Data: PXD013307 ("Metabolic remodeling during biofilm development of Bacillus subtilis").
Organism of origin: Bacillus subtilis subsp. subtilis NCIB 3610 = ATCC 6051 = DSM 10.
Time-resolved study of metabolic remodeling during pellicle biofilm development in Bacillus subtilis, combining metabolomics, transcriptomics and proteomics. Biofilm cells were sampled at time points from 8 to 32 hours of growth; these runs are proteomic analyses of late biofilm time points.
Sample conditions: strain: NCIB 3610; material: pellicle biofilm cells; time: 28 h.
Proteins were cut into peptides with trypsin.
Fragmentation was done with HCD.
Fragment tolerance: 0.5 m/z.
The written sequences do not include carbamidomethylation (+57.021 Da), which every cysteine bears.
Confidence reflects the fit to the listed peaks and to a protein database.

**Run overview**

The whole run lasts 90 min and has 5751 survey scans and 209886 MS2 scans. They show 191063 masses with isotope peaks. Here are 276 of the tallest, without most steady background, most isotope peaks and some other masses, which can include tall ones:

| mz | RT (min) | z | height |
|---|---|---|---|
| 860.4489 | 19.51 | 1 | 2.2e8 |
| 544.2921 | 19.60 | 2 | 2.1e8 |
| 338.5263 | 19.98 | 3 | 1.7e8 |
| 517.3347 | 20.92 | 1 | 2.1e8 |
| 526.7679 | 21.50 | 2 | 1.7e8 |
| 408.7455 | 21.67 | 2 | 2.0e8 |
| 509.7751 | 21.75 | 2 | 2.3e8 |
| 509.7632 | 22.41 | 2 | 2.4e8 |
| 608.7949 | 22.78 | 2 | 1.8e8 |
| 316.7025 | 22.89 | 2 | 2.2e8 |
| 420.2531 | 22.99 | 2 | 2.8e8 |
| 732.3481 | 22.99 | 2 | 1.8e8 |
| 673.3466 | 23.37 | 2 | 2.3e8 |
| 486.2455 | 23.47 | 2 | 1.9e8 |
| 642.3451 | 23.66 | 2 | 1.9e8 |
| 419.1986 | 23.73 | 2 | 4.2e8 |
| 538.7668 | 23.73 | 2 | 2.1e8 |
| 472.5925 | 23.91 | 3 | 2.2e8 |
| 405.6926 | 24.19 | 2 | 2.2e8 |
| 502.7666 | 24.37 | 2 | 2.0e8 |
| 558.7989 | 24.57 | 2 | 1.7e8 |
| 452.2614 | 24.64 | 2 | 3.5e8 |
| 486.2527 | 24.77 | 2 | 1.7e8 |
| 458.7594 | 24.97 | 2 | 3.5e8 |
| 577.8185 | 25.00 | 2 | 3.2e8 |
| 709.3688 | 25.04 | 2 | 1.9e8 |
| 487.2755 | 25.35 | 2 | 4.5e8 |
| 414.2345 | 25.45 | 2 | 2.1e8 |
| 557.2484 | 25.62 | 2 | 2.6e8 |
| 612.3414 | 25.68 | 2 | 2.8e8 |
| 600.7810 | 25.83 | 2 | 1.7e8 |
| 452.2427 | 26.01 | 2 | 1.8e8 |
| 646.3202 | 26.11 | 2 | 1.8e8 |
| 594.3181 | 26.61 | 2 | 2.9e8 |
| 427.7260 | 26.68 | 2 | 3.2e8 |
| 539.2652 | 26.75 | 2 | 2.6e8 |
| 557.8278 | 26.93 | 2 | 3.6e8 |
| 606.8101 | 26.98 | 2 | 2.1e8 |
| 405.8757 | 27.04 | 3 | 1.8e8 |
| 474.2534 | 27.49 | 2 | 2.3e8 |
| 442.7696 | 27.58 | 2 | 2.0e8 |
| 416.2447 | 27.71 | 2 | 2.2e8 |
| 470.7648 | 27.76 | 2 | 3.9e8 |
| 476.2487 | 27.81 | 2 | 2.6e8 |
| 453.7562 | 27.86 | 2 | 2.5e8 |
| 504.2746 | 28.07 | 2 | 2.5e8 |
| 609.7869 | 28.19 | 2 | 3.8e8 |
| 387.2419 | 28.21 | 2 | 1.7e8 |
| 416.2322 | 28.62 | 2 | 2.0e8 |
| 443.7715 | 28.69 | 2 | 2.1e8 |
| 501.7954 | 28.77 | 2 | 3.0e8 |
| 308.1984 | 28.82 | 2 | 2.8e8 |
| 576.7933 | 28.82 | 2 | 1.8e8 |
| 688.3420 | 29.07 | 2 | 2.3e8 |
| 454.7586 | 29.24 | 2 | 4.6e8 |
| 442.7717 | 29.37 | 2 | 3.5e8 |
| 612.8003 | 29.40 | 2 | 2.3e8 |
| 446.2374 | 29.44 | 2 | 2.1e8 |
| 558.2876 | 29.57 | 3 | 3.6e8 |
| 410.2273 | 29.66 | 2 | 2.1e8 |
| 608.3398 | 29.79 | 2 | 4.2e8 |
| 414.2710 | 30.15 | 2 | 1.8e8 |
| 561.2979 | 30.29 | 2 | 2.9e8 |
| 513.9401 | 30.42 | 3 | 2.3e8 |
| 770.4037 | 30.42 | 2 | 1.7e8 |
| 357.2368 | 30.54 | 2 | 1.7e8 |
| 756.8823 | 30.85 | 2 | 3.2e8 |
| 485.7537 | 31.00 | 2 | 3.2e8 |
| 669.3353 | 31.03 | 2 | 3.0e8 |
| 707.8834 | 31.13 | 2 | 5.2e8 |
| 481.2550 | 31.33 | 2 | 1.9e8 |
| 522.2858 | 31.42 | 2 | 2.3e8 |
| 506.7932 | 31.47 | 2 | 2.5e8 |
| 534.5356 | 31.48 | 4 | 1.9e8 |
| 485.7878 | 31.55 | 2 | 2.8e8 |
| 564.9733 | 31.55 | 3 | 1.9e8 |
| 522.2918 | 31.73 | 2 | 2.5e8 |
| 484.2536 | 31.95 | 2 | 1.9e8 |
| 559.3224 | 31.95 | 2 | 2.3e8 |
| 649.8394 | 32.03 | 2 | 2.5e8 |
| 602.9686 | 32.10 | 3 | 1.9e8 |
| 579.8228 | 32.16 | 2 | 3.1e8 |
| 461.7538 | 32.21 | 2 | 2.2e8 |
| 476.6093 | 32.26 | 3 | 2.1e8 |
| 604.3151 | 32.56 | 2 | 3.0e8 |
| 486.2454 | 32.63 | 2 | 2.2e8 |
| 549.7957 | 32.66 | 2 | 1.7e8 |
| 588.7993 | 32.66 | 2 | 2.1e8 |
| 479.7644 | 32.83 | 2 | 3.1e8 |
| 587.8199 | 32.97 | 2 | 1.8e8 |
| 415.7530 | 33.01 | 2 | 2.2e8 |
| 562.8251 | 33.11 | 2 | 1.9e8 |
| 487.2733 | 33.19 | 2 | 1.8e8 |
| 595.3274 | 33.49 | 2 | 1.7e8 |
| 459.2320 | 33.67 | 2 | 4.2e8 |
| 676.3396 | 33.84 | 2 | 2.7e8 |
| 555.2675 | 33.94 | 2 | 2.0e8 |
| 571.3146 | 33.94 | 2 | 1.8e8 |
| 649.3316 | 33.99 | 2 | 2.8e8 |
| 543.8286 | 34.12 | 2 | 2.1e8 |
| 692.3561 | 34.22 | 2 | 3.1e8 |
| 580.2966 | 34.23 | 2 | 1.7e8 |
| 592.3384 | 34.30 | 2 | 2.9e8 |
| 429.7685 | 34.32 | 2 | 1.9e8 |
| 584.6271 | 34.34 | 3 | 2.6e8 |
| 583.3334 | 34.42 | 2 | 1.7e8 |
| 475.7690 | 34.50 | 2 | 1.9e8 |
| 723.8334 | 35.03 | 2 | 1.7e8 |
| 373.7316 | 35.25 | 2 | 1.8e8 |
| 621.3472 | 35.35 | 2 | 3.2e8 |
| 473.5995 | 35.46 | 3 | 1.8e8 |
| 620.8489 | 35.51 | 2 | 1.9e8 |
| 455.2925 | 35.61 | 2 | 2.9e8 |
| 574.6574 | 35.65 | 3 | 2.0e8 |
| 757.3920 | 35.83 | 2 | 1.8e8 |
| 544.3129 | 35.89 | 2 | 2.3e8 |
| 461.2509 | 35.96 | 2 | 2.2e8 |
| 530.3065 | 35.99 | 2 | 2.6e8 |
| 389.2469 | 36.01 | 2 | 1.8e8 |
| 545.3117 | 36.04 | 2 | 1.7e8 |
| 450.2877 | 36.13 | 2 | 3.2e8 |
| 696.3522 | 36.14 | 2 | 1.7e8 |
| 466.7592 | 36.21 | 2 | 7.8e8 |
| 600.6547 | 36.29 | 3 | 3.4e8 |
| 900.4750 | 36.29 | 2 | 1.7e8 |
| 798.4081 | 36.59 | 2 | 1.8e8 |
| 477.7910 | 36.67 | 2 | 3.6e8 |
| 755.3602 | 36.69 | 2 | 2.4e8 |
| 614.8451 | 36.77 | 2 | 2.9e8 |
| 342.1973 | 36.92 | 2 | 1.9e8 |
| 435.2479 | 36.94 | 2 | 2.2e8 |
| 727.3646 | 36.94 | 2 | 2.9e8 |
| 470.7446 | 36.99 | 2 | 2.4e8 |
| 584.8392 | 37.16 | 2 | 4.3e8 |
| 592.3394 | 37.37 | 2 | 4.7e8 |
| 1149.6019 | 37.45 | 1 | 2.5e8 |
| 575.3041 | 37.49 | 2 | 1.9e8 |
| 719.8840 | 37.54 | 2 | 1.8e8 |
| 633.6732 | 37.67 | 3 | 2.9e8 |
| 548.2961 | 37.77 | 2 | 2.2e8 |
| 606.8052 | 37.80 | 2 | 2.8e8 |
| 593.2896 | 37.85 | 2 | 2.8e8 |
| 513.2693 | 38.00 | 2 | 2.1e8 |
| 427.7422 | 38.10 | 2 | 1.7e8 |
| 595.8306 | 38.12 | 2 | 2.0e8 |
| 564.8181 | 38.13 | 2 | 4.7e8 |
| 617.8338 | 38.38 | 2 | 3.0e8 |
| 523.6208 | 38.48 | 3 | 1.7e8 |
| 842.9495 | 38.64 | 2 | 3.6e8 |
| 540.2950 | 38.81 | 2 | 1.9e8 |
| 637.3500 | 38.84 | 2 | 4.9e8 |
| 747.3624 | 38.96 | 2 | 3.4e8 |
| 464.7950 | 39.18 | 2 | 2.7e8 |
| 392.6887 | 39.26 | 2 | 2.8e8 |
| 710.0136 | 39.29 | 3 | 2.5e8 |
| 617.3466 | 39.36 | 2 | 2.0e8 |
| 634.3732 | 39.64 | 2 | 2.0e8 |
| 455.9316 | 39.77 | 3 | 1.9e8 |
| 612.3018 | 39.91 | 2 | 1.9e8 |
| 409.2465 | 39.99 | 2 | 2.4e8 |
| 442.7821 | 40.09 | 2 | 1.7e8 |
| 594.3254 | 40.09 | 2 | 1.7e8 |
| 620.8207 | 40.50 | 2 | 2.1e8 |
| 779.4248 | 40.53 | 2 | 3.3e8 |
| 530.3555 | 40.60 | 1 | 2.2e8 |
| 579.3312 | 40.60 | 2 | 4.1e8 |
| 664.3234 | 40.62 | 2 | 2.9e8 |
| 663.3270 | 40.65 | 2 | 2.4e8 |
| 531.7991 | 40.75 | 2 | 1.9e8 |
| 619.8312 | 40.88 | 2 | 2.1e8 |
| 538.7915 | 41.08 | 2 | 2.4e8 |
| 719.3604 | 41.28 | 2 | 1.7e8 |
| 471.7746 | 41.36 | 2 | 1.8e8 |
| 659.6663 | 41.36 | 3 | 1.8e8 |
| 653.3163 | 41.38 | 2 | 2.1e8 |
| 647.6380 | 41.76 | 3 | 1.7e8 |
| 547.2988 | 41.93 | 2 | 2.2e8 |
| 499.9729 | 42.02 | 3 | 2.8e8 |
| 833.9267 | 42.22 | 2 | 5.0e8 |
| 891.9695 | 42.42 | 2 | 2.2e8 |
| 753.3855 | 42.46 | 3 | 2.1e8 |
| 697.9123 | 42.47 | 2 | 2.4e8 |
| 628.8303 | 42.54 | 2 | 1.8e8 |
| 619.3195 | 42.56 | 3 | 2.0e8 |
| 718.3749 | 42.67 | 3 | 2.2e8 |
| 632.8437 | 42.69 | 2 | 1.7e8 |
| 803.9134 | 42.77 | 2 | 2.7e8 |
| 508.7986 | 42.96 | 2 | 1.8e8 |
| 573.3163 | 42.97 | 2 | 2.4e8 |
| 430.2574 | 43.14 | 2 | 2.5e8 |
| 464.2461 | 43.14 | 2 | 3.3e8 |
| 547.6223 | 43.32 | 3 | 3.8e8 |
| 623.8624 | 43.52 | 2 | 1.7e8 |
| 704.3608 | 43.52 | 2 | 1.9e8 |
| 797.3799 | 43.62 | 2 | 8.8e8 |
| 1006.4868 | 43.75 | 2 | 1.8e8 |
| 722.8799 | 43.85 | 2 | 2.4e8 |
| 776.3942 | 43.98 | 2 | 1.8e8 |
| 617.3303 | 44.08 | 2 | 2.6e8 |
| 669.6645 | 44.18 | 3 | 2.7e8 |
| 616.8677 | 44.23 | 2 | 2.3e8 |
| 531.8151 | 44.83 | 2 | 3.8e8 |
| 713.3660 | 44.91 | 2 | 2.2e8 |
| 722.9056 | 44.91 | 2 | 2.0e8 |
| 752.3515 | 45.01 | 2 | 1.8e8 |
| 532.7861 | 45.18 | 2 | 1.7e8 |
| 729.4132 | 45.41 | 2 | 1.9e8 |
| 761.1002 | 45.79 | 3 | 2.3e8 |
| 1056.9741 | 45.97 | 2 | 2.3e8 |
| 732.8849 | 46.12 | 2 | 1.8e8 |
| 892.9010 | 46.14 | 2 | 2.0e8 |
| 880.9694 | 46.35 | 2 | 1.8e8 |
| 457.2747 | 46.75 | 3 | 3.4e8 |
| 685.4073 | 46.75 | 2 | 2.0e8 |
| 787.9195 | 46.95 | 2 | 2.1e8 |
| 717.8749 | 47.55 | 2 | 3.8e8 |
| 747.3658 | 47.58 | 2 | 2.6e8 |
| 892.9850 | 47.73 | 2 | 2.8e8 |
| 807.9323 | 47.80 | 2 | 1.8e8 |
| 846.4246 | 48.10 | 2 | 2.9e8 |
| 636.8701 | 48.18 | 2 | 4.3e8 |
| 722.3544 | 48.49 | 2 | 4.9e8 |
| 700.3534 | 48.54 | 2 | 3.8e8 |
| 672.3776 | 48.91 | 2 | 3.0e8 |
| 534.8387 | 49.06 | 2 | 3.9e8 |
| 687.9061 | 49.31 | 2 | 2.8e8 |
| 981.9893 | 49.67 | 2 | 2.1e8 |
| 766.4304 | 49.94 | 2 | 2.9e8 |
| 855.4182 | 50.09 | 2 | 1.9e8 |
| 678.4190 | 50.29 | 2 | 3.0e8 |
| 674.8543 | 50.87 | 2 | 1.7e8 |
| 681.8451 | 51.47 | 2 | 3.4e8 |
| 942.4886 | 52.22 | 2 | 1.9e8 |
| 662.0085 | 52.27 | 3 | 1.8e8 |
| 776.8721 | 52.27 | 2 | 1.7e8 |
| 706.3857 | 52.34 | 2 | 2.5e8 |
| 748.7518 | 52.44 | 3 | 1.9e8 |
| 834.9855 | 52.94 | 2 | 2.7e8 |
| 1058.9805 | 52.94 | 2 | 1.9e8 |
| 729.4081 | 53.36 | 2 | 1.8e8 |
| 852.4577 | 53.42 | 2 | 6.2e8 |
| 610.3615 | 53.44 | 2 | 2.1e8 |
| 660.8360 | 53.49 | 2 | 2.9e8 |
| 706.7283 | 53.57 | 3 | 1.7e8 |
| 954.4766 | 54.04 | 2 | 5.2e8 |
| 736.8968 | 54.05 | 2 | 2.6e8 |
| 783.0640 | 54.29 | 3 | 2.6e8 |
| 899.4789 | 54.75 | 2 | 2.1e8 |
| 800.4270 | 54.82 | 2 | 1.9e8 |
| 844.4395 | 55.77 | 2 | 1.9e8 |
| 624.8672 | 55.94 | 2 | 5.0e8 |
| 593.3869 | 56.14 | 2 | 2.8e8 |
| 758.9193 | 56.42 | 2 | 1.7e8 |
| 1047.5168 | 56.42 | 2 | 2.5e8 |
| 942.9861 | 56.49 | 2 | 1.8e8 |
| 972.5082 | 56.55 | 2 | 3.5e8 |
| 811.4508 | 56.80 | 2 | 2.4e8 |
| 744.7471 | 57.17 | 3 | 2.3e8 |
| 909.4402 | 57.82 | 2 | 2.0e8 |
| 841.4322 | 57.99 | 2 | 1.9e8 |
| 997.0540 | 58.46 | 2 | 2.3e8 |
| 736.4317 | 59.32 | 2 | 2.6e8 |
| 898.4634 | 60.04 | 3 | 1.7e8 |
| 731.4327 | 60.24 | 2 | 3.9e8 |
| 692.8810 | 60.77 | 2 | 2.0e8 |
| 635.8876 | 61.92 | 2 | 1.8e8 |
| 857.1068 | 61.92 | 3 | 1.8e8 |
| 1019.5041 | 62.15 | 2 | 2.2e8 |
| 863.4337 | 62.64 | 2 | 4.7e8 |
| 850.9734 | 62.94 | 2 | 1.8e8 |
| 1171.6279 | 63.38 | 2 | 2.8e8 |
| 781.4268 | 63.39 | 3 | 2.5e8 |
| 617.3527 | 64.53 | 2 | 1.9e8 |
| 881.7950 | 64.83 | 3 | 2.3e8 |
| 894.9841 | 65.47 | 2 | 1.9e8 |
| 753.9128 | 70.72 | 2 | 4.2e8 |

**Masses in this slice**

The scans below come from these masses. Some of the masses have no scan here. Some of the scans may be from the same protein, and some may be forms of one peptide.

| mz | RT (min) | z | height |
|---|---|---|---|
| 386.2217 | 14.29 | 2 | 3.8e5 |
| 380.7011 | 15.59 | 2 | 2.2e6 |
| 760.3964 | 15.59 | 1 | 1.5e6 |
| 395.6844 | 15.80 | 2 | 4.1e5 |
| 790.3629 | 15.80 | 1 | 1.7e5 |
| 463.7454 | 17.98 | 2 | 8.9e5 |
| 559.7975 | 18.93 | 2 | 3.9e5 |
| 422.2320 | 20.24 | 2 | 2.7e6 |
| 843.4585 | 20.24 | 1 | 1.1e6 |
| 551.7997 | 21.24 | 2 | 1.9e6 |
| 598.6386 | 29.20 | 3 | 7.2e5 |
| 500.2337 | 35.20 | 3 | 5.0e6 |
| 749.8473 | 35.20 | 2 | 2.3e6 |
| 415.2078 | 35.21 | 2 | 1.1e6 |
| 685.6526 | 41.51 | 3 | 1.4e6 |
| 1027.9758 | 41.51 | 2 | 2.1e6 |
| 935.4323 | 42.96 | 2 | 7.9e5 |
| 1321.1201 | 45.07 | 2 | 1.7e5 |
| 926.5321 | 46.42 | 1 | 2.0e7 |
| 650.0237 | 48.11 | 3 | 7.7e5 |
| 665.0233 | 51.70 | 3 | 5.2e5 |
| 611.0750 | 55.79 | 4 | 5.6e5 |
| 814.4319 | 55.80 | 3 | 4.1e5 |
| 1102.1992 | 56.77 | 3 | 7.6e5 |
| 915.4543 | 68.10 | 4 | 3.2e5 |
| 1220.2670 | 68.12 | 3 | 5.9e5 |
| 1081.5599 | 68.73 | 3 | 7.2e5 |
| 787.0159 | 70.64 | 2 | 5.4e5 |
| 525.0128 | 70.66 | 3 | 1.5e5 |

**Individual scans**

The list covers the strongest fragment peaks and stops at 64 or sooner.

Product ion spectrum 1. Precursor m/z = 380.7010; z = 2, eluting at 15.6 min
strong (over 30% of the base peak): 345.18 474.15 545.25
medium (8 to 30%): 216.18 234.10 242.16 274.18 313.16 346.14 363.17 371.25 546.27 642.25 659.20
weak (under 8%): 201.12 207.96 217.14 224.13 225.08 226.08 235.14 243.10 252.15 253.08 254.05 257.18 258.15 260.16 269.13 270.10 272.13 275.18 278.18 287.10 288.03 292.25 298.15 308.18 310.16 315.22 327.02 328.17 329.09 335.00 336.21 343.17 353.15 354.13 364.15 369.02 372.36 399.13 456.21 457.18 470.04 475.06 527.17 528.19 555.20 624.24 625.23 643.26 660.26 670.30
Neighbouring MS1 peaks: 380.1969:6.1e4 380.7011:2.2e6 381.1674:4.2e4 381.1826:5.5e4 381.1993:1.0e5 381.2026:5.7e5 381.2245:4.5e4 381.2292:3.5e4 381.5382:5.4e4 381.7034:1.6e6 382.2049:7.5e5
Match: TNAEAVR (highly likely, 95%)
From: Putative aliphatic sulfonates transport permease protein SsuC (ssuC, P40401)
Interpreted peaks:
y2 274.18
y3 345.18
y4 474.15
y5 545.25
y6 659.20
b2 216.18
b3 287.10
y2-NH3 257.18
y3-NH3 328.17
y4-H2O 456.21
y5-H2O 527.17
y6-NH3 642.25
b3-H2O 269.13
b3-NH3 270.10
b4-NH3 399.13
y4 isotope 475.06
y5 isotope 546.27
y6-NH3 isotope 643.26
y6 isotope 660.26

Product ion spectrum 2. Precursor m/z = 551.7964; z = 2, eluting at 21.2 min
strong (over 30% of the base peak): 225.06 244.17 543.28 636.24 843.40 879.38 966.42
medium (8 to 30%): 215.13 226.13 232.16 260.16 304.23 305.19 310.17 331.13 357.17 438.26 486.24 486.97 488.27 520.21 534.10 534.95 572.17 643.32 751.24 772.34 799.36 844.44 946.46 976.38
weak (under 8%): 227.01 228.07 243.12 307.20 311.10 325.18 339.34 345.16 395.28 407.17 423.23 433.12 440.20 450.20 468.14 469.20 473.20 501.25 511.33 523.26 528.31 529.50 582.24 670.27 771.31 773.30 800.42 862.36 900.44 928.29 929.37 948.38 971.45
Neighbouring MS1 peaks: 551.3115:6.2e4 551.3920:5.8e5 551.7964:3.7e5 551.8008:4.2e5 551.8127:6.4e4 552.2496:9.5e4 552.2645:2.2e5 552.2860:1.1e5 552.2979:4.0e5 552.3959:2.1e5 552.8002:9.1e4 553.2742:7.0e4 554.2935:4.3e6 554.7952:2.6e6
Match: MKAEAAGSLPK (highly likely, 90%)
From: Putative aliphatic sulfonates transport permease protein SsuC (ssuC, P40401)
Interpreted peaks:
y2 244.17
y3 357.17
y5 501.25
y6 572.17
y7 643.32
y8 772.34
y9 843.40
y10 971.45
y10++ 486.24
b2 260.16
b3 331.13
b2-NH3 243.12
a2 232.16
precursor-H2O++ 543.28
y8 isotope 773.30
y9 isotope 844.44

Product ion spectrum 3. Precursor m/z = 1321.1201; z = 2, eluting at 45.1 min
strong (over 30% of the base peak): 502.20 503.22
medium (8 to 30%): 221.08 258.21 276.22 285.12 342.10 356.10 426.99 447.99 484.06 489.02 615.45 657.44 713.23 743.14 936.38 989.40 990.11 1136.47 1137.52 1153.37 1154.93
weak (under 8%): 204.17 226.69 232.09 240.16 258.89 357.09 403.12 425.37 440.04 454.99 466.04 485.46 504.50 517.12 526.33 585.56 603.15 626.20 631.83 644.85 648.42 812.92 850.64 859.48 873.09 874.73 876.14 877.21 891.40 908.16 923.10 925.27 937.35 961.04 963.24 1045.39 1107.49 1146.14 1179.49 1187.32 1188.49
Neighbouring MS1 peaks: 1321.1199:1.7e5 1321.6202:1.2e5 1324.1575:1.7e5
Match: M(ox)HGLGNSYIYVNQFEEQLPEEK (almost certain, 99%)
From: Diaminopimelate epimerase (dapF, O32114)
Interpreted peaks:
y2 276.22
y4 502.20
y5 615.45
b2 285.12
b3 342.10
b6 626.20
b7 713.23
b9 989.40
y2-H2O 258.21
y4 isotope 503.22

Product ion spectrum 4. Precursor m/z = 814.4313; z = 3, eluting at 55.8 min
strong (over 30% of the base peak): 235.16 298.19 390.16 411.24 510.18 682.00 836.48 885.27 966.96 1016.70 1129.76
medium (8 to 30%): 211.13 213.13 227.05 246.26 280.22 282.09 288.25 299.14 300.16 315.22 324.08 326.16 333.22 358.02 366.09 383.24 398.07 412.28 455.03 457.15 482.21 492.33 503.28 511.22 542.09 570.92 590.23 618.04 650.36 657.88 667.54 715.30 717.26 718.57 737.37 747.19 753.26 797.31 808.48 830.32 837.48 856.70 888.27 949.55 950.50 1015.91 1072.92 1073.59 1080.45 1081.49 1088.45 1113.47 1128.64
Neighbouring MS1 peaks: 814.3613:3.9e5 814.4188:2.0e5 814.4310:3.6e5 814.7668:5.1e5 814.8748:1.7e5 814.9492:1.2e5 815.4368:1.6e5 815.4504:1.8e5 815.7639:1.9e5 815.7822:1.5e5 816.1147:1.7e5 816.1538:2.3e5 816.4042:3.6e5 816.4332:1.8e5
Match: SPILVYGHMEPHMIVSFLGSVK (almost certain, 99%)
From: D-alanine--D-alanyl carrier protein ligase (dltA, P39581)
Interpreted peaks:
y2 246.26
y3 333.22
y4 390.16
y5 503.28
y6 650.36
y7 737.37
y8 836.48
y9 949.55
y10 1080.45
y12++ 657.88
y15++ 856.70
y16++ 885.27
y17++ 966.96
y18++ 1015.91
b3 298.19
b4 411.24
b5 510.18
y3-H2O 315.22
b5-H2O 492.33
a4 383.24
precursor-H2O+++ 808.48
b4 isotope 412.28
b5 isotope 511.22
y8 isotope 837.48

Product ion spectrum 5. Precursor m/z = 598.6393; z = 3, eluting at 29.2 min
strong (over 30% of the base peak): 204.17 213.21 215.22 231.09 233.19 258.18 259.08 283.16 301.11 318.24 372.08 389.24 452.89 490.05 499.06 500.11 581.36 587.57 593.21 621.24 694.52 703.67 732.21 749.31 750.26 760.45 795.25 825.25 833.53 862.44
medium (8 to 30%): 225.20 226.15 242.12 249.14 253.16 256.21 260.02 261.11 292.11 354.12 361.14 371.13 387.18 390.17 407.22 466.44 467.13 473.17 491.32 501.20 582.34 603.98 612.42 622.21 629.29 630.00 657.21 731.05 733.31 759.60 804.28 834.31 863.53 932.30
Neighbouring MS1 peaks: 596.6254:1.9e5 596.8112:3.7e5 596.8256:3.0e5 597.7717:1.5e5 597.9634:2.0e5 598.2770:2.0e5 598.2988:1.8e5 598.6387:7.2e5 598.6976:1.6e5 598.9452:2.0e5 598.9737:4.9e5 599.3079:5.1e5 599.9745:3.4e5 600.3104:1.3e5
Match: KFIYQDHIQMTANGK (almost certain, 99%)
From: D-alanine--D-alanyl carrier protein ligase (dltA, P39581)
Interpreted peaks:
y2 204.17
y3 318.24
y6 621.24
y7 749.31
y8 862.44
y9++ 500.11
y14++ 833.53
b9++ 587.57
b2-H2O 258.18
y4 or b3 389.24
b11++ or y12++ 703.67
y8 isotope 863.53

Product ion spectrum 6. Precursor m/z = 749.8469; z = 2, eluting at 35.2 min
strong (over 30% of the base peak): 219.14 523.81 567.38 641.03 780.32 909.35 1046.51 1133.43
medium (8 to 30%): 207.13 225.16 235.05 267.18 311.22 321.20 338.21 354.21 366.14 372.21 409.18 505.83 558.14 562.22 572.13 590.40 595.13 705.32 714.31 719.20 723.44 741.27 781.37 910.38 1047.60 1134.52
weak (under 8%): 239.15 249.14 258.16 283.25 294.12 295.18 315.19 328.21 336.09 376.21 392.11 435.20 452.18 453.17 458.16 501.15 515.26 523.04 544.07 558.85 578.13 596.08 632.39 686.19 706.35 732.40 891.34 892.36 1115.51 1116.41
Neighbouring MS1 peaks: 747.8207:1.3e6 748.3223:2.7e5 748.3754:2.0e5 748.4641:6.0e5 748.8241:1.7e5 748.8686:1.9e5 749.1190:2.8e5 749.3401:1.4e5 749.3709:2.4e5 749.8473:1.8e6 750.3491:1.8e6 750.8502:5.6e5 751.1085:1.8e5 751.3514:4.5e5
Match: AFFSHEGQWAYR (almost certain, 99%)
From: D-alanine--D-alanyl carrier protein ligase (dltA, P39581)
Interpreted peaks:
y3 409.18
y4 595.13
y5 723.44
y6 780.32
y7 909.35
y8 1046.51
y8++ 523.81
y9 1133.43
y9++ 567.38
y10++ 641.03
y11++ 714.31
b2 219.14
b3 366.14
b5 590.40
b6 719.20
y2-NH3 321.20
y3-NH3 392.11
y4-NH3 578.13
y7-H2O 891.34
y9-H2O 1115.51
y9-NH3 1116.41
b4-H2O 435.20
b5-H2O 572.13
a5 562.22
y2 or a3 338.21
y5-H2O or y11-H2O++ 705.32
y4 isotope 596.08
y6 isotope 781.37
y7 isotope 910.38
y8 isotope 1047.60
y9 isotope 1134.52

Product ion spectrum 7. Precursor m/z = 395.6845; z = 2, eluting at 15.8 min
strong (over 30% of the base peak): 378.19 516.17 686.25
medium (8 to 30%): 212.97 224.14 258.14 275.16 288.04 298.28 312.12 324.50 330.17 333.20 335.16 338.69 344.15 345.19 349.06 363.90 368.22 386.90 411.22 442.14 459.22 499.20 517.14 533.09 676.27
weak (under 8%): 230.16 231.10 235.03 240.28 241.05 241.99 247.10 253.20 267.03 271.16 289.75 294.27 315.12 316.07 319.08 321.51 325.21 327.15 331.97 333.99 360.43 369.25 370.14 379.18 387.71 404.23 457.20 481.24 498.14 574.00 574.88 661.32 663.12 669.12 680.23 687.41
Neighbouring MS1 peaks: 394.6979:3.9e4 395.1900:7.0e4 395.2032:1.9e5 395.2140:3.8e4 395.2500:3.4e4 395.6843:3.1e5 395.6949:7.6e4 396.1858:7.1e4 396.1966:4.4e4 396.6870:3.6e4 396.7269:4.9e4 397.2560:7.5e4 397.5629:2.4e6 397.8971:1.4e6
Match: NCGNGLR (highly likely, 85%)
From: Diaminopimelate epimerase (dapF, O32114)
Interpreted peaks:
y2 288.04
y3 345.19
y4 459.22
y5 516.17
y6 676.27
y6++ 338.69
b2 275.16
b3 331.97
y2-NH3 271.16
y3-H2O 327.15
y5-NH3 499.20
b3-NH3 315.12
a2 247.10
precursor-H2O++ 386.90
y5 isotope 517.14

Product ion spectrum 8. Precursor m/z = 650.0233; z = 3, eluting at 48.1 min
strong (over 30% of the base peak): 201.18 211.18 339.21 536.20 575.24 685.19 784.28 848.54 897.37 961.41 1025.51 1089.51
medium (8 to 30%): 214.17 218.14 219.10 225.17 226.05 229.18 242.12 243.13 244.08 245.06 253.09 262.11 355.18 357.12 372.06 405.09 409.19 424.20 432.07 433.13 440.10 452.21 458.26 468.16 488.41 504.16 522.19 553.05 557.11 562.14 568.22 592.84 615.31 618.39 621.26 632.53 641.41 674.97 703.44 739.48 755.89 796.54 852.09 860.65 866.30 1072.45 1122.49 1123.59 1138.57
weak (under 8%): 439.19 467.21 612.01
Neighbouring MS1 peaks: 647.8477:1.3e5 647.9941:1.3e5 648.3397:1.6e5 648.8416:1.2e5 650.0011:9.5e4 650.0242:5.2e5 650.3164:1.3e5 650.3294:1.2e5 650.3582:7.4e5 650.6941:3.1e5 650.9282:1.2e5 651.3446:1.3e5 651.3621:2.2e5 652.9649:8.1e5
Match: DLQNELIQQYKPFIAK (almost certain, 99%)
From: RNA polymerase sigma factor SigI (sigI, O31654)
Interpreted peaks:
y2 218.14
y5 575.24
y6 703.44
y9 1122.49
y9++ 562.14
y10++ 618.39
y11++ 674.97
y12++ 739.48
y13++ 796.54
y14++ 860.65
y15+++ 612.01
b2 229.18
b3 357.12
y7-H2O 848.54
b3-H2O 339.21
a2 201.18
y7 or b14++ 866.30

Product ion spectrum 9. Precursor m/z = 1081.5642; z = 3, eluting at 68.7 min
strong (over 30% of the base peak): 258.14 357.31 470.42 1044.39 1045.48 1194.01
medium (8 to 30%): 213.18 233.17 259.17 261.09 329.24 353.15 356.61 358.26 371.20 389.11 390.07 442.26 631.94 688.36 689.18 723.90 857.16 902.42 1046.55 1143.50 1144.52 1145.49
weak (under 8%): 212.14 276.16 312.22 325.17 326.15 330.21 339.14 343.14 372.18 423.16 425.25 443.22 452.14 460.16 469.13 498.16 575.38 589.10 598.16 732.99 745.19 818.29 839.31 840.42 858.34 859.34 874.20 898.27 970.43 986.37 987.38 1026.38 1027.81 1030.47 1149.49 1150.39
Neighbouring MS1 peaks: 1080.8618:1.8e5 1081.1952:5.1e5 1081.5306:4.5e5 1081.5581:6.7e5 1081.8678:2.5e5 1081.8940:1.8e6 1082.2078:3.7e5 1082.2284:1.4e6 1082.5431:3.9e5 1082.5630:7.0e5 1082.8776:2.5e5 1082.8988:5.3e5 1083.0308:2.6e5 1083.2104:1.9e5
Match: SAVVIPYQPNGTVEYLIAAIVPEEHEFEK (highly likely, 90%)
From: D-alanine--D-alanyl carrier protein ligase (dltA, P39581)
Interpreted peaks:
y2 276.16
y3 423.16
y3++ 212.14
y6 818.29
y8 1044.39
y9 1143.50
b3 258.14
b4 357.31
b5 470.42
y8-H2O 1026.38
b4-H2O 339.14
b8-H2O 840.42
a4 329.24
a5 442.26
b4 isotope 358.26

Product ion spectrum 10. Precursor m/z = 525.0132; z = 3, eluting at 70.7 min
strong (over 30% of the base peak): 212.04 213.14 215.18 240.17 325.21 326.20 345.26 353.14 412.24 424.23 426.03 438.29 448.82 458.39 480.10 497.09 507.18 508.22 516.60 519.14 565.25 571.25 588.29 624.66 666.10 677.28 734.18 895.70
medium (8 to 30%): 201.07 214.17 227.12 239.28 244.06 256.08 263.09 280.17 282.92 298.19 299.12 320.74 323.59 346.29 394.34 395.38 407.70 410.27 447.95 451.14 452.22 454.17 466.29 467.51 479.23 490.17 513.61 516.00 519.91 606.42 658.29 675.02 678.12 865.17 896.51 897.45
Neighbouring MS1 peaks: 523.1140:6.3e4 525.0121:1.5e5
Match: VILPAALPNILLGIR (almost certain, 99%)
From: Putative aliphatic sulfonates transport permease protein SsuC (ssuC, P40401)
Interpreted peaks:
y3 345.26
y4 458.39
y5 571.25
y8 895.70
y12++ 624.66
b2 213.14
b6 565.25
a3 298.19
precursor-H2O+++ 519.14
y8 isotope 896.51

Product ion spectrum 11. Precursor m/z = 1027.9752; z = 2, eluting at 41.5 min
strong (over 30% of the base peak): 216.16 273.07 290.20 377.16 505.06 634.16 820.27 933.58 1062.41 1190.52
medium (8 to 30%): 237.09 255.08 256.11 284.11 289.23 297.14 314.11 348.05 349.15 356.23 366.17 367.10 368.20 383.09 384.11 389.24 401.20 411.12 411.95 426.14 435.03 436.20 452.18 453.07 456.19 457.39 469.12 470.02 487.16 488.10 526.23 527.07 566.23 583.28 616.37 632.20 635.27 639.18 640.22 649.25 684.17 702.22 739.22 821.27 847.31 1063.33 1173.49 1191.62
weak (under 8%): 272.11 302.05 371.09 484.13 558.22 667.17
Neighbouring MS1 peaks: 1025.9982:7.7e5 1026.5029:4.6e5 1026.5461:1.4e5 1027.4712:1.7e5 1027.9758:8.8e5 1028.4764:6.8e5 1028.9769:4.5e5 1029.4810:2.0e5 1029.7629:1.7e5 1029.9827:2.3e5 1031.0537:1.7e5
Match: SQGQSLTYQELWEQSDR (almost certain, 99%)
From: D-alanine--D-alanyl carrier protein ligase (dltA, P39581)
Interpreted peaks:
y2 290.20
y3 377.16
y4 505.06
y5 634.16
y6 820.27
y7 933.58
y8 1062.41
y9 1190.52
b2 216.16
b3 273.07
b4 401.20
b5 488.10
b7 702.22
y2-H2O 272.11
y4-H2O 487.16
y9-NH3 1173.49
b3-H2O 255.08
b4-H2O 383.09
b4-NH3 384.11
b6-H2O 583.28
b7-H2O 684.17
b8-H2O 847.31
y5 isotope 635.27
y6 isotope 821.27
y8 isotope 1063.33
y9 isotope 1191.62

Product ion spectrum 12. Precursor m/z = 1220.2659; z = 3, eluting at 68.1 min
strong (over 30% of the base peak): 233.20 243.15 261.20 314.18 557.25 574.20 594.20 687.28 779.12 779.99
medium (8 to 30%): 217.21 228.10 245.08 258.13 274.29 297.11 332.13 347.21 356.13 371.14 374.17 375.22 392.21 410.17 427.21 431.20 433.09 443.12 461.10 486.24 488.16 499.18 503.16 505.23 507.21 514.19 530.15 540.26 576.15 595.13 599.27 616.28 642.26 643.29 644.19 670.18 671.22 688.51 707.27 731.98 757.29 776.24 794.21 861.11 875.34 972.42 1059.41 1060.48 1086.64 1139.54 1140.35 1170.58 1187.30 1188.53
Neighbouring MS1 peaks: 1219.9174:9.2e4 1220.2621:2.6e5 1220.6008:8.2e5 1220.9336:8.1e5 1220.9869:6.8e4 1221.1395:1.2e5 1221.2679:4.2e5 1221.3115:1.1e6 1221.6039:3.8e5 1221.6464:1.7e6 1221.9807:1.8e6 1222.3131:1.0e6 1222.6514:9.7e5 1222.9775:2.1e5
Match: IFLNQAPFSFDLSVMDLYPCLQSGGTLHCVTK (highly likely, 90%)
From: D-alanine--D-alanyl carrier protein ligase (dltA, P39581)
Interpreted peaks:
y3 347.21
y4 507.21
y5 644.19
y6 757.29
y9 972.42
y10 1059.41
y11++ 594.20
b2 261.20
b3 374.17
b4 488.16
b5 616.28
b6 687.28
b2-H2O 243.15
b3-H2O 356.13
b5-NH3 599.27
a2 233.20
y10 isotope 1060.48

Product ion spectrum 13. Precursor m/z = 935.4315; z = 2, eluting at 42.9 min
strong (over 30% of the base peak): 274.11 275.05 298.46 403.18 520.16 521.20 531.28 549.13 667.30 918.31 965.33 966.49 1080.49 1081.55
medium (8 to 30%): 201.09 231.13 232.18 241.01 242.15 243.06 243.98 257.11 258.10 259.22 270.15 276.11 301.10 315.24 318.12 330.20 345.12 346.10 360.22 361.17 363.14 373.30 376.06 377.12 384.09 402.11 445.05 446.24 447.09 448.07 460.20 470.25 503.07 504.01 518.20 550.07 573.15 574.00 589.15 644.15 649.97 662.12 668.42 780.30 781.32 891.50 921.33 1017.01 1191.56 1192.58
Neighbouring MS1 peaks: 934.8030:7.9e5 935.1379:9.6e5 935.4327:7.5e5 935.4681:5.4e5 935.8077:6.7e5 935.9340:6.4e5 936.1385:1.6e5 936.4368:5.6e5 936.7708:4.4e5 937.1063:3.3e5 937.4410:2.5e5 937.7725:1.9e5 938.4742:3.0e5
Match: TGDAGFIQDGQIFCQGR (almost certain, 99%)
From: D-alanine--D-alanyl carrier protein ligase (dltA, P39581)
Interpreted peaks:
y2 232.18
y3 360.22
y4 520.16
y5 667.30
y6 780.30
y8 965.33
y9 1080.49
b3 274.11
b4 345.12
b5 402.11
b6 549.13
y10-NH3 1191.56
b5-H2O 384.09
b6-H2O 531.28
a6 521.20
y5 isotope 668.42

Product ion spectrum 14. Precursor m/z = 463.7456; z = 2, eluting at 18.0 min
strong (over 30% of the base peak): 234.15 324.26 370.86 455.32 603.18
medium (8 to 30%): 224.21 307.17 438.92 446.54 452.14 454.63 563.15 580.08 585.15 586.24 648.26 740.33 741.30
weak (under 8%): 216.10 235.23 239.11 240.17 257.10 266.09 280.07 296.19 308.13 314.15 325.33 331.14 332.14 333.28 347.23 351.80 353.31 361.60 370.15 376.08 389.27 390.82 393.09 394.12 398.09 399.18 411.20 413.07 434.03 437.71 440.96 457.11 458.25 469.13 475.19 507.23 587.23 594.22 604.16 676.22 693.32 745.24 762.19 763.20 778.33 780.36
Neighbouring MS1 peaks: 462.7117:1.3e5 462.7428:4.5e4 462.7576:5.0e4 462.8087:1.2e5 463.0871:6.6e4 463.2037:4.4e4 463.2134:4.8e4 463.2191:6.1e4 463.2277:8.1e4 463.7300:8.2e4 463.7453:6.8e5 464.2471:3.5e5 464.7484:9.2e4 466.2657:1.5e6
Match: WHQQISK (almost certain, 99%)
From: Putative aliphatic sulfonates transport permease protein SsuC (ssuC, P40401)
Interpreted peaks:
y2 234.15
y3 347.23
y4 475.19
y5 603.18
y6 740.33
y6++ 370.86
b2 324.26
b3 452.14
b4 580.08
b5 693.32
b6 780.36
y2-H2O 216.10
y4-NH3 458.25
y5-NH3 586.24
b4-NH3 563.15
a2 296.19
precursor-H2O++ 454.63
y5-NH3 isotope 587.23
y5 isotope 604.16
y6 isotope 741.30

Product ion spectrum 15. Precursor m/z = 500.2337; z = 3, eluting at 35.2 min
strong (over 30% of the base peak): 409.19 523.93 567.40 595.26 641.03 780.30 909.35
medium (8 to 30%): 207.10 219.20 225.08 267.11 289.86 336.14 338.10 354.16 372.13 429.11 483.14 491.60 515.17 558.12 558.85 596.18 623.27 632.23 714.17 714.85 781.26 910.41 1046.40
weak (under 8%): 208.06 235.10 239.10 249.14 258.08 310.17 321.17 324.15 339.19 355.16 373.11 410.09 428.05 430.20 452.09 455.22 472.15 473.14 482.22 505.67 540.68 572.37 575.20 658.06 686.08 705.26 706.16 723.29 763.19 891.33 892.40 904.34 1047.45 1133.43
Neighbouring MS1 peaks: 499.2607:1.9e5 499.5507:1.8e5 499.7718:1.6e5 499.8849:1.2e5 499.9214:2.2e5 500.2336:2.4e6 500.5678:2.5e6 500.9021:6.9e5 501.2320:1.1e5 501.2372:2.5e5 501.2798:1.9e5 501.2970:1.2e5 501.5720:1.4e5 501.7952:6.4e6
The same neutral mass as scan 6, at another charge and at about the same time. Recurring here: scan 6's y6, y7, y8, y8++, y9, y9++, y10++ and y11++.
Match: AFFSHEGQWAYR (almost certain, 99%)
From: D-alanine--D-alanyl carrier protein ligase (dltA, P39581)
Interpreted peaks:
y2 338.10
y3 409.19
y4 595.26
y5 723.29
y6 780.30
y7 909.35
y7++ 455.22
y8 1046.40
y8++ 523.93
y9 1133.43
y9++ 567.40
y10++ 641.03
y11++ 714.17
b2 219.20
b8 904.34
y2-NH3 321.17
y7-H2O 891.33
y7-NH3 892.40
y8-NH3++ or y8-H2O++ 515.17
y10-NH3++ or y10-H2O++ 632.23
y3 isotope 410.09
y4 isotope 596.18
y6 isotope 781.26
y7 isotope 910.41
y8 isotope 1047.45

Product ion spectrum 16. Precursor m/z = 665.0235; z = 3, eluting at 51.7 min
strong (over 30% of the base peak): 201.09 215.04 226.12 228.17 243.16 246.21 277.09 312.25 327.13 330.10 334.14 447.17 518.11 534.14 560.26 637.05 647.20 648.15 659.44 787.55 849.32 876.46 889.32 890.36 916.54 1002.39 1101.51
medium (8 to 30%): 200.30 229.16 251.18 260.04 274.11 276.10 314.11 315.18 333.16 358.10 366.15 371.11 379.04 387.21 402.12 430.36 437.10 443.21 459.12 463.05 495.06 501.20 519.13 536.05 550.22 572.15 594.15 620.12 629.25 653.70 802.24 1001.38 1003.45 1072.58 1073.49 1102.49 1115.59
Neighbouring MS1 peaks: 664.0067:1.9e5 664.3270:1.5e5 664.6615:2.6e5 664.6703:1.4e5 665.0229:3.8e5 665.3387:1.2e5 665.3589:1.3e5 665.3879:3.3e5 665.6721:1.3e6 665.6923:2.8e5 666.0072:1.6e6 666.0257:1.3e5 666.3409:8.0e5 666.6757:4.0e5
Match: NQDITVHLAGGDLVINWK (almost certain, 99%)
From: Diaminopimelate epimerase (dapF, O32114)
Interpreted peaks:
y2 333.16
y3 447.17
y4 560.26
y5 659.44
y9 1001.38
y9++ 501.20
y10 1072.58
y16++ 876.46
b2 243.16
b3 358.10
b5 572.15
y2-H2O 315.18
a2 215.04
a3 330.10
a4 443.21

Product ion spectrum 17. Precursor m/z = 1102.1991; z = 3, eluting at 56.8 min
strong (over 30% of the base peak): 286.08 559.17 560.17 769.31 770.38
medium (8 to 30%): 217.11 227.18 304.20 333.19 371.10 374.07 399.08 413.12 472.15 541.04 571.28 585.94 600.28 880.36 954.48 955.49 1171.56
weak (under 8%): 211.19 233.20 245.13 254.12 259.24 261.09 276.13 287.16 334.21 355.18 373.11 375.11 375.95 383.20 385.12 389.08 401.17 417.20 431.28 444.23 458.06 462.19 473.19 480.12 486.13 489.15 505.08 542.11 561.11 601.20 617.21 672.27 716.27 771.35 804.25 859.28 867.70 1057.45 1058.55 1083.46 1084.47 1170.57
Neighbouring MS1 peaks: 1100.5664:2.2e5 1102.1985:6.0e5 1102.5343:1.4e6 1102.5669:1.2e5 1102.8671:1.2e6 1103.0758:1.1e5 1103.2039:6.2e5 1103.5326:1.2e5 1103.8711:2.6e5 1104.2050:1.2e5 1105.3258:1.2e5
Match: SESLPVGFAKPDMNIFIMDEEGQPLPEGEK (highly likely, 90%)
From: D-alanine--D-alanyl carrier protein ligase (dltA, P39581)
Interpreted peaks:
y3 333.19
y4 462.19
y5 559.17
y6 672.27
y7 769.31
y9 954.48
y10 1083.46
b2 217.11
b3 304.20
b4 417.20
b16++ 867.70
y4-H2O 444.23
y8-NH3 880.36
b3-H2O 286.08
b4-H2O 399.08
y5 isotope 560.17
y7 isotope 770.38
y9 isotope 955.49
y10 isotope 1084.47

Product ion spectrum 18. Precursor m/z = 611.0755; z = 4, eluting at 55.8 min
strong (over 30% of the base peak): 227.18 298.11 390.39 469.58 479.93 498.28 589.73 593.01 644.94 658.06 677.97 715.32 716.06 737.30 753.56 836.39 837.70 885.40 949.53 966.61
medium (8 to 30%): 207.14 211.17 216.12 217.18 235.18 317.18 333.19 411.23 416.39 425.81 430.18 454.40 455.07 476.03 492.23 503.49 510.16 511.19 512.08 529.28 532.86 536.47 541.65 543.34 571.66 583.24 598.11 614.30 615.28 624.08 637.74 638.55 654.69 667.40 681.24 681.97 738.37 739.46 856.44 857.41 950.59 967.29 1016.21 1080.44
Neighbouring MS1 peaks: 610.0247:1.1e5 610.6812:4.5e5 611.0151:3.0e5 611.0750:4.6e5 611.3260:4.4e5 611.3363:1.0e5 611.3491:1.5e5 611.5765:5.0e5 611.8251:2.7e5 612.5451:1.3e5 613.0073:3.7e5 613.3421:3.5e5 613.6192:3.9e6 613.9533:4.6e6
The same neutral mass as scan 4, at another charge and at about the same time. The peaks in common include that scan's y8, y9, y10, y12++, y15++, y16++, y17++ and y18++.
Match: SPILVYGHMEPHMIVSFLGSVK (almost certain, 99%)
From: D-alanine--D-alanyl carrier protein ligase (dltA, P39581)
Interpreted peaks:
y3 333.19
y7 737.30
y8 836.39
y9 949.53
y10 1080.44
y12++ 658.06
y15++ 856.44
y16++ 885.40
y17++ 966.61
y17+++ 644.94
y18++ 1016.21
y18+++ 677.97
y19+++ 715.32
b3 298.11
b4 411.23
b5 510.16
b12++ 681.24
b13+++ 498.28
b5-H2O 492.23
y7 isotope 738.37
y9 isotope 950.59

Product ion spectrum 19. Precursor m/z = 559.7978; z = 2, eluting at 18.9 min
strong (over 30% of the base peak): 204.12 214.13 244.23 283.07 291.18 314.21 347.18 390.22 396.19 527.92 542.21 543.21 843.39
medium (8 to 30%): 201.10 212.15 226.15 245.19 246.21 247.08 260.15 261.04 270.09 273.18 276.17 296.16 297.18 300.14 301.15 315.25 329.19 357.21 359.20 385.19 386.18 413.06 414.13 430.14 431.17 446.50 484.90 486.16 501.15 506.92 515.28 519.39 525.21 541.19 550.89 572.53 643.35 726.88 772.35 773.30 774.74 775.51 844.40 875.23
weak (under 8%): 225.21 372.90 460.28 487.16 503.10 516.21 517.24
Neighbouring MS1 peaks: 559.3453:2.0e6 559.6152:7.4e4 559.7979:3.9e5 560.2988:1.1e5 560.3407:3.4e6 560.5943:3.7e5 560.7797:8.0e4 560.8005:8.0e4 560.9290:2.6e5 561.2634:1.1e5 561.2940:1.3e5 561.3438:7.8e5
Compared with scan 2, the neutral mass is about 16.00 Da heavier. The peaks in common include that scan's y2, y3, y5, y7, y8 and y9. Shifted by that mass: scan 2's b2 to 276.17, b3 to 347.18.
Match: M(ox)KAEAAGSLPK (almost certain, 99%)
From: Putative aliphatic sulfonates transport permease protein SsuC (ssuC, P40401)
Interpreted peaks:
y2 244.23
y3 357.21
y5 501.15
y7 643.35
y8 772.35
y9 843.39
b2 276.17
b3 347.18
y2-H2O 226.15
b3-H2O 329.19
precursor-H2O++ 550.89
y8 isotope 773.30
y9 isotope 844.40

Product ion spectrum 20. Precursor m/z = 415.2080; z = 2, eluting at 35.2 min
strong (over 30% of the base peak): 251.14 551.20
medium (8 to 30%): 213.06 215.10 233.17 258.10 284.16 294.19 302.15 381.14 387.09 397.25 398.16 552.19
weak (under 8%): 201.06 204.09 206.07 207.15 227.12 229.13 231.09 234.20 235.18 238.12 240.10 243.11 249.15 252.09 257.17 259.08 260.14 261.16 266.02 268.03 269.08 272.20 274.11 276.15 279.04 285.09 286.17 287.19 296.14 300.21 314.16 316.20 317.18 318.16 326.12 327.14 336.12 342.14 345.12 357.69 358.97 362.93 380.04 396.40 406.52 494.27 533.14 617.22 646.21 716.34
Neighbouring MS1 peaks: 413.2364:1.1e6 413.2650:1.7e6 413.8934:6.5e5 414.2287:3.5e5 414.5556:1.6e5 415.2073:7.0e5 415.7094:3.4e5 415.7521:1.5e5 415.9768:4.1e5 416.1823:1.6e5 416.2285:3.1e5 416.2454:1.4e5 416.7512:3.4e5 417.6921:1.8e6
Match: DYGLSFK (almost certain, 98%)
From: RNA polymerase sigma factor SigI (sigI, O31654)
Interpreted peaks:
y2 294.19
y3 381.14
y4 494.27
y5 551.20
b2 279.04
b3 336.12
a2 251.14
y5 isotope 552.19

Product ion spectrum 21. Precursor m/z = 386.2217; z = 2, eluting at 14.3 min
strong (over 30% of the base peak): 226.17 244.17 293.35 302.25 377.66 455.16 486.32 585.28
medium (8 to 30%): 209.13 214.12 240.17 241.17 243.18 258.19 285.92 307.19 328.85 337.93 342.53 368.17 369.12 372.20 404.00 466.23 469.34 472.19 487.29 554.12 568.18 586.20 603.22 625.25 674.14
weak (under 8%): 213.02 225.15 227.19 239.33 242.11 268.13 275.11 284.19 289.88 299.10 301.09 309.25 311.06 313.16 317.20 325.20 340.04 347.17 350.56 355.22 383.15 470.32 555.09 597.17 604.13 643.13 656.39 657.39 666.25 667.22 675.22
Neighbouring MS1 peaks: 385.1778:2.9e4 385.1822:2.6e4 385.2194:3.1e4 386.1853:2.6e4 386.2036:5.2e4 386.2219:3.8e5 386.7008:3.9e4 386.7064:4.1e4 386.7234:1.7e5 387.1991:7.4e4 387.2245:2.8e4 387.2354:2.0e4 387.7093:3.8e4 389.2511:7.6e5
Match: DAVNKPK (almost certain, 99%)
From: D-alanine--D-alanyl carrier protein ligase (dltA, P39581)
Interpreted peaks:
y2 244.17
y3 372.20
y4 486.32
y5 585.28
y5++ 293.35
y6 656.39
y6++ 328.85
b6 625.25
y2-H2O 226.17
y3-NH3 355.22
b3-H2O 268.13
b4-NH3 383.15
y4 isotope 487.29
y5 isotope 586.20

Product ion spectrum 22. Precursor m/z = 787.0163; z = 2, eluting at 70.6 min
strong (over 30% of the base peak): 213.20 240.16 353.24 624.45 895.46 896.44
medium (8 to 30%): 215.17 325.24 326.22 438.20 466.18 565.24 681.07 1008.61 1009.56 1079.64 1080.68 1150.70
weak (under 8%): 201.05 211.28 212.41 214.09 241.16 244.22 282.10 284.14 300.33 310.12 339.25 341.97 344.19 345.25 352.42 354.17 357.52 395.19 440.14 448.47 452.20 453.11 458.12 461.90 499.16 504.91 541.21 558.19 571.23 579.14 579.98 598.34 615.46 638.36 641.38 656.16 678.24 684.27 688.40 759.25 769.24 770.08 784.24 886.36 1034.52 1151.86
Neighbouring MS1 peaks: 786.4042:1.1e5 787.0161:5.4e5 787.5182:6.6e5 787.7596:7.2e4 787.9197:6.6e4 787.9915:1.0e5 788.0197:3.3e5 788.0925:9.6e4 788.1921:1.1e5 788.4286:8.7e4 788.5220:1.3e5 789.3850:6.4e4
Same neutral mass as scan 10, in a different charge state and at about the same time. Shared peaks include that scan's b2, b6, y3, y4, y5, y8 and y12++.
Match: VILPAALPNILLGIR (almost certain, 99%)
From: Putative aliphatic sulfonates transport permease protein SsuC (ssuC, P40401)
Interpreted peaks:
y3 345.25
y4 458.12
y5 571.23
y8 895.46
y9 1008.61
y9++ 504.91
y10 1079.64
y11 1150.70
y12++ 624.45
y13++ 681.07
b2 213.20
b3 326.22
b6 565.24
a4 395.19
a5 466.18
y8 isotope 896.44
y9 isotope 1009.56
y10 isotope 1080.68
y11 isotope 1151.86

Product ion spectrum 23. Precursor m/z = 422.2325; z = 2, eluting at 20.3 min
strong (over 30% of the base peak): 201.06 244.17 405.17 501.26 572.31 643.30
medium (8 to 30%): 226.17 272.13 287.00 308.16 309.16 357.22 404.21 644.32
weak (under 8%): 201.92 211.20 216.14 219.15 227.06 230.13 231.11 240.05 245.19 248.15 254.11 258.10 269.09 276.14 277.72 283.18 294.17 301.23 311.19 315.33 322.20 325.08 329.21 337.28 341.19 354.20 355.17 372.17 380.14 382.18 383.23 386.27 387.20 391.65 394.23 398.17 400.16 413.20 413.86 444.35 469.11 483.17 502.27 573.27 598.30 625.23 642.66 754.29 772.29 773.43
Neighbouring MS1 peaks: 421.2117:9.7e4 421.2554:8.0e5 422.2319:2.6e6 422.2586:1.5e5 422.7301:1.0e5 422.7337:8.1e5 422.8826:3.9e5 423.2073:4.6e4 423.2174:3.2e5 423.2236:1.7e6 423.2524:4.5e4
Against scan 2, this peptide measures about 259.13 Da lighter. Shared peaks include scan 2's y2, y3, y5, y6, y7 and y8.
Match: AEAAGSLPK (almost certain, 99%)
From: Putative aliphatic sulfonates transport permease protein SsuC (ssuC, P40401)
Interpreted peaks:
y2 244.17
y3 357.22
y4 444.35
y5 501.26
y6 572.31
y6++ 287.00
y7 643.30
y8 772.29
b2 201.06
b3 272.13
b5 400.16
y2-H2O 226.17
b3-H2O 254.11
b4-H2O 325.08
b5-H2O 382.18
a5 372.17
b5-H2O isotope 383.23
y5 isotope 502.27
y6 isotope 573.27
y7 isotope 644.32
y8 isotope 773.43

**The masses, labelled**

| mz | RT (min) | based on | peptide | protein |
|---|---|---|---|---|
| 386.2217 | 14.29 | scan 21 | DAVNKPK | dltA |
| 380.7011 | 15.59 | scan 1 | TNAEAVR | ssuC |
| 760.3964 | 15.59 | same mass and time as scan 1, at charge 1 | TNAEAVR | ssuC |
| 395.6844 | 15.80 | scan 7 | NCGNGLR | dapF |
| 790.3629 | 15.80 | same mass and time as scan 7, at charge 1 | NCGNGLR | dapF |
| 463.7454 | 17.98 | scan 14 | WHQQISK | ssuC |
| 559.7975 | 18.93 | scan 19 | M(ox)KAEAAGSLPK | ssuC |
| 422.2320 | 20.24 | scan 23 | AEAAGSLPK | ssuC |
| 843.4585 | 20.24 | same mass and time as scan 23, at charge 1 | AEAAGSLPK | ssuC |
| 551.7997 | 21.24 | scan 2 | MKAEAAGSLPK | ssuC |
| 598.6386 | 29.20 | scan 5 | KFIYQDHIQMTANGK | dltA |
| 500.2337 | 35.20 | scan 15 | AFFSHEGQWAYR | dltA |
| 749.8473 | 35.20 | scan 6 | AFFSHEGQWAYR | dltA |
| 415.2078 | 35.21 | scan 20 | DYGLSFK | sigI |
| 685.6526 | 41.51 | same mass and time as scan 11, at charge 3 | SQGQSLTYQELWEQSDR | dltA |
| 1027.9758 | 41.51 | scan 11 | SQGQSLTYQELWEQSDR | dltA |
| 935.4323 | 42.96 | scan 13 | TGDAGFIQDGQIFCQGR | dltA |
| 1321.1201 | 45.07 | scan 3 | M(ox)HGLGNSYIYVNQFEEQLPEEK | dapF |
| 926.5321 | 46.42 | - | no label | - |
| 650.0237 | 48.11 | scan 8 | DLQNELIQQYKPFIAK | sigI |
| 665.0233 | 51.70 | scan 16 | NQDITVHLAGGDLVINWK | dapF |
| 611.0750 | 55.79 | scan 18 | SPILVYGHMEPHMIVSFLGSVK | dltA |
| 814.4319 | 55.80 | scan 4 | SPILVYGHMEPHMIVSFLGSVK | dltA |
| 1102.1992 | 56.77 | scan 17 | SESLPVGFAKPDMNIFIMDEEGQPLPEGEK | dltA |
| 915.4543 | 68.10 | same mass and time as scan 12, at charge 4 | IFLNQAPFSFDLSVMDLYPCLQSGGTLHCVTK | dltA |
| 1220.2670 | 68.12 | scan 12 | IFLNQAPFSFDLSVMDLYPCLQSGGTLHCVTK | dltA |
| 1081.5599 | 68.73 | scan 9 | SAVVIPYQPNGTVEYLIAAIVPEEHEFEK | dltA |
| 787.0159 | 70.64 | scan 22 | VILPAALPNILLGIR | ssuC |
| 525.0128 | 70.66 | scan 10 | VILPAALPNILLGIR | ssuC |

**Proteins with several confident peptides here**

- Scans 1, 2, 10, 14, 19, 22 and 23: 5 peptides of Putative aliphatic sulfonates transport permease protein SsuC (ssuC, P40401). These scans cover residues 2-19 and 183-204 of its 276 residues.
- Scans 3, 7 and 16: 3 peptides of Diaminopimelate epimerase (dapF, O32114). These scans cover residues 9-30, 75-81 and 246-263 of its 284 residues.
- Scans 4, 5, 6, 9, 11, 12, 13, 15, 17, 18 and 21: 9 peptides of D-alanine--D-alanyl carrier protein ligase (dltA, P39581). These scans cover residues 22-38, 53-74, 186-224, 315-344, 368-396, 425-453 and 477-491 of its 503 residues.
- Scans 8 and 20: 2 peptides of RNA polymerase sigma factor SigI (sigI, O31654). These scans cover residues 31-46 and 159-165 of its 251 residues.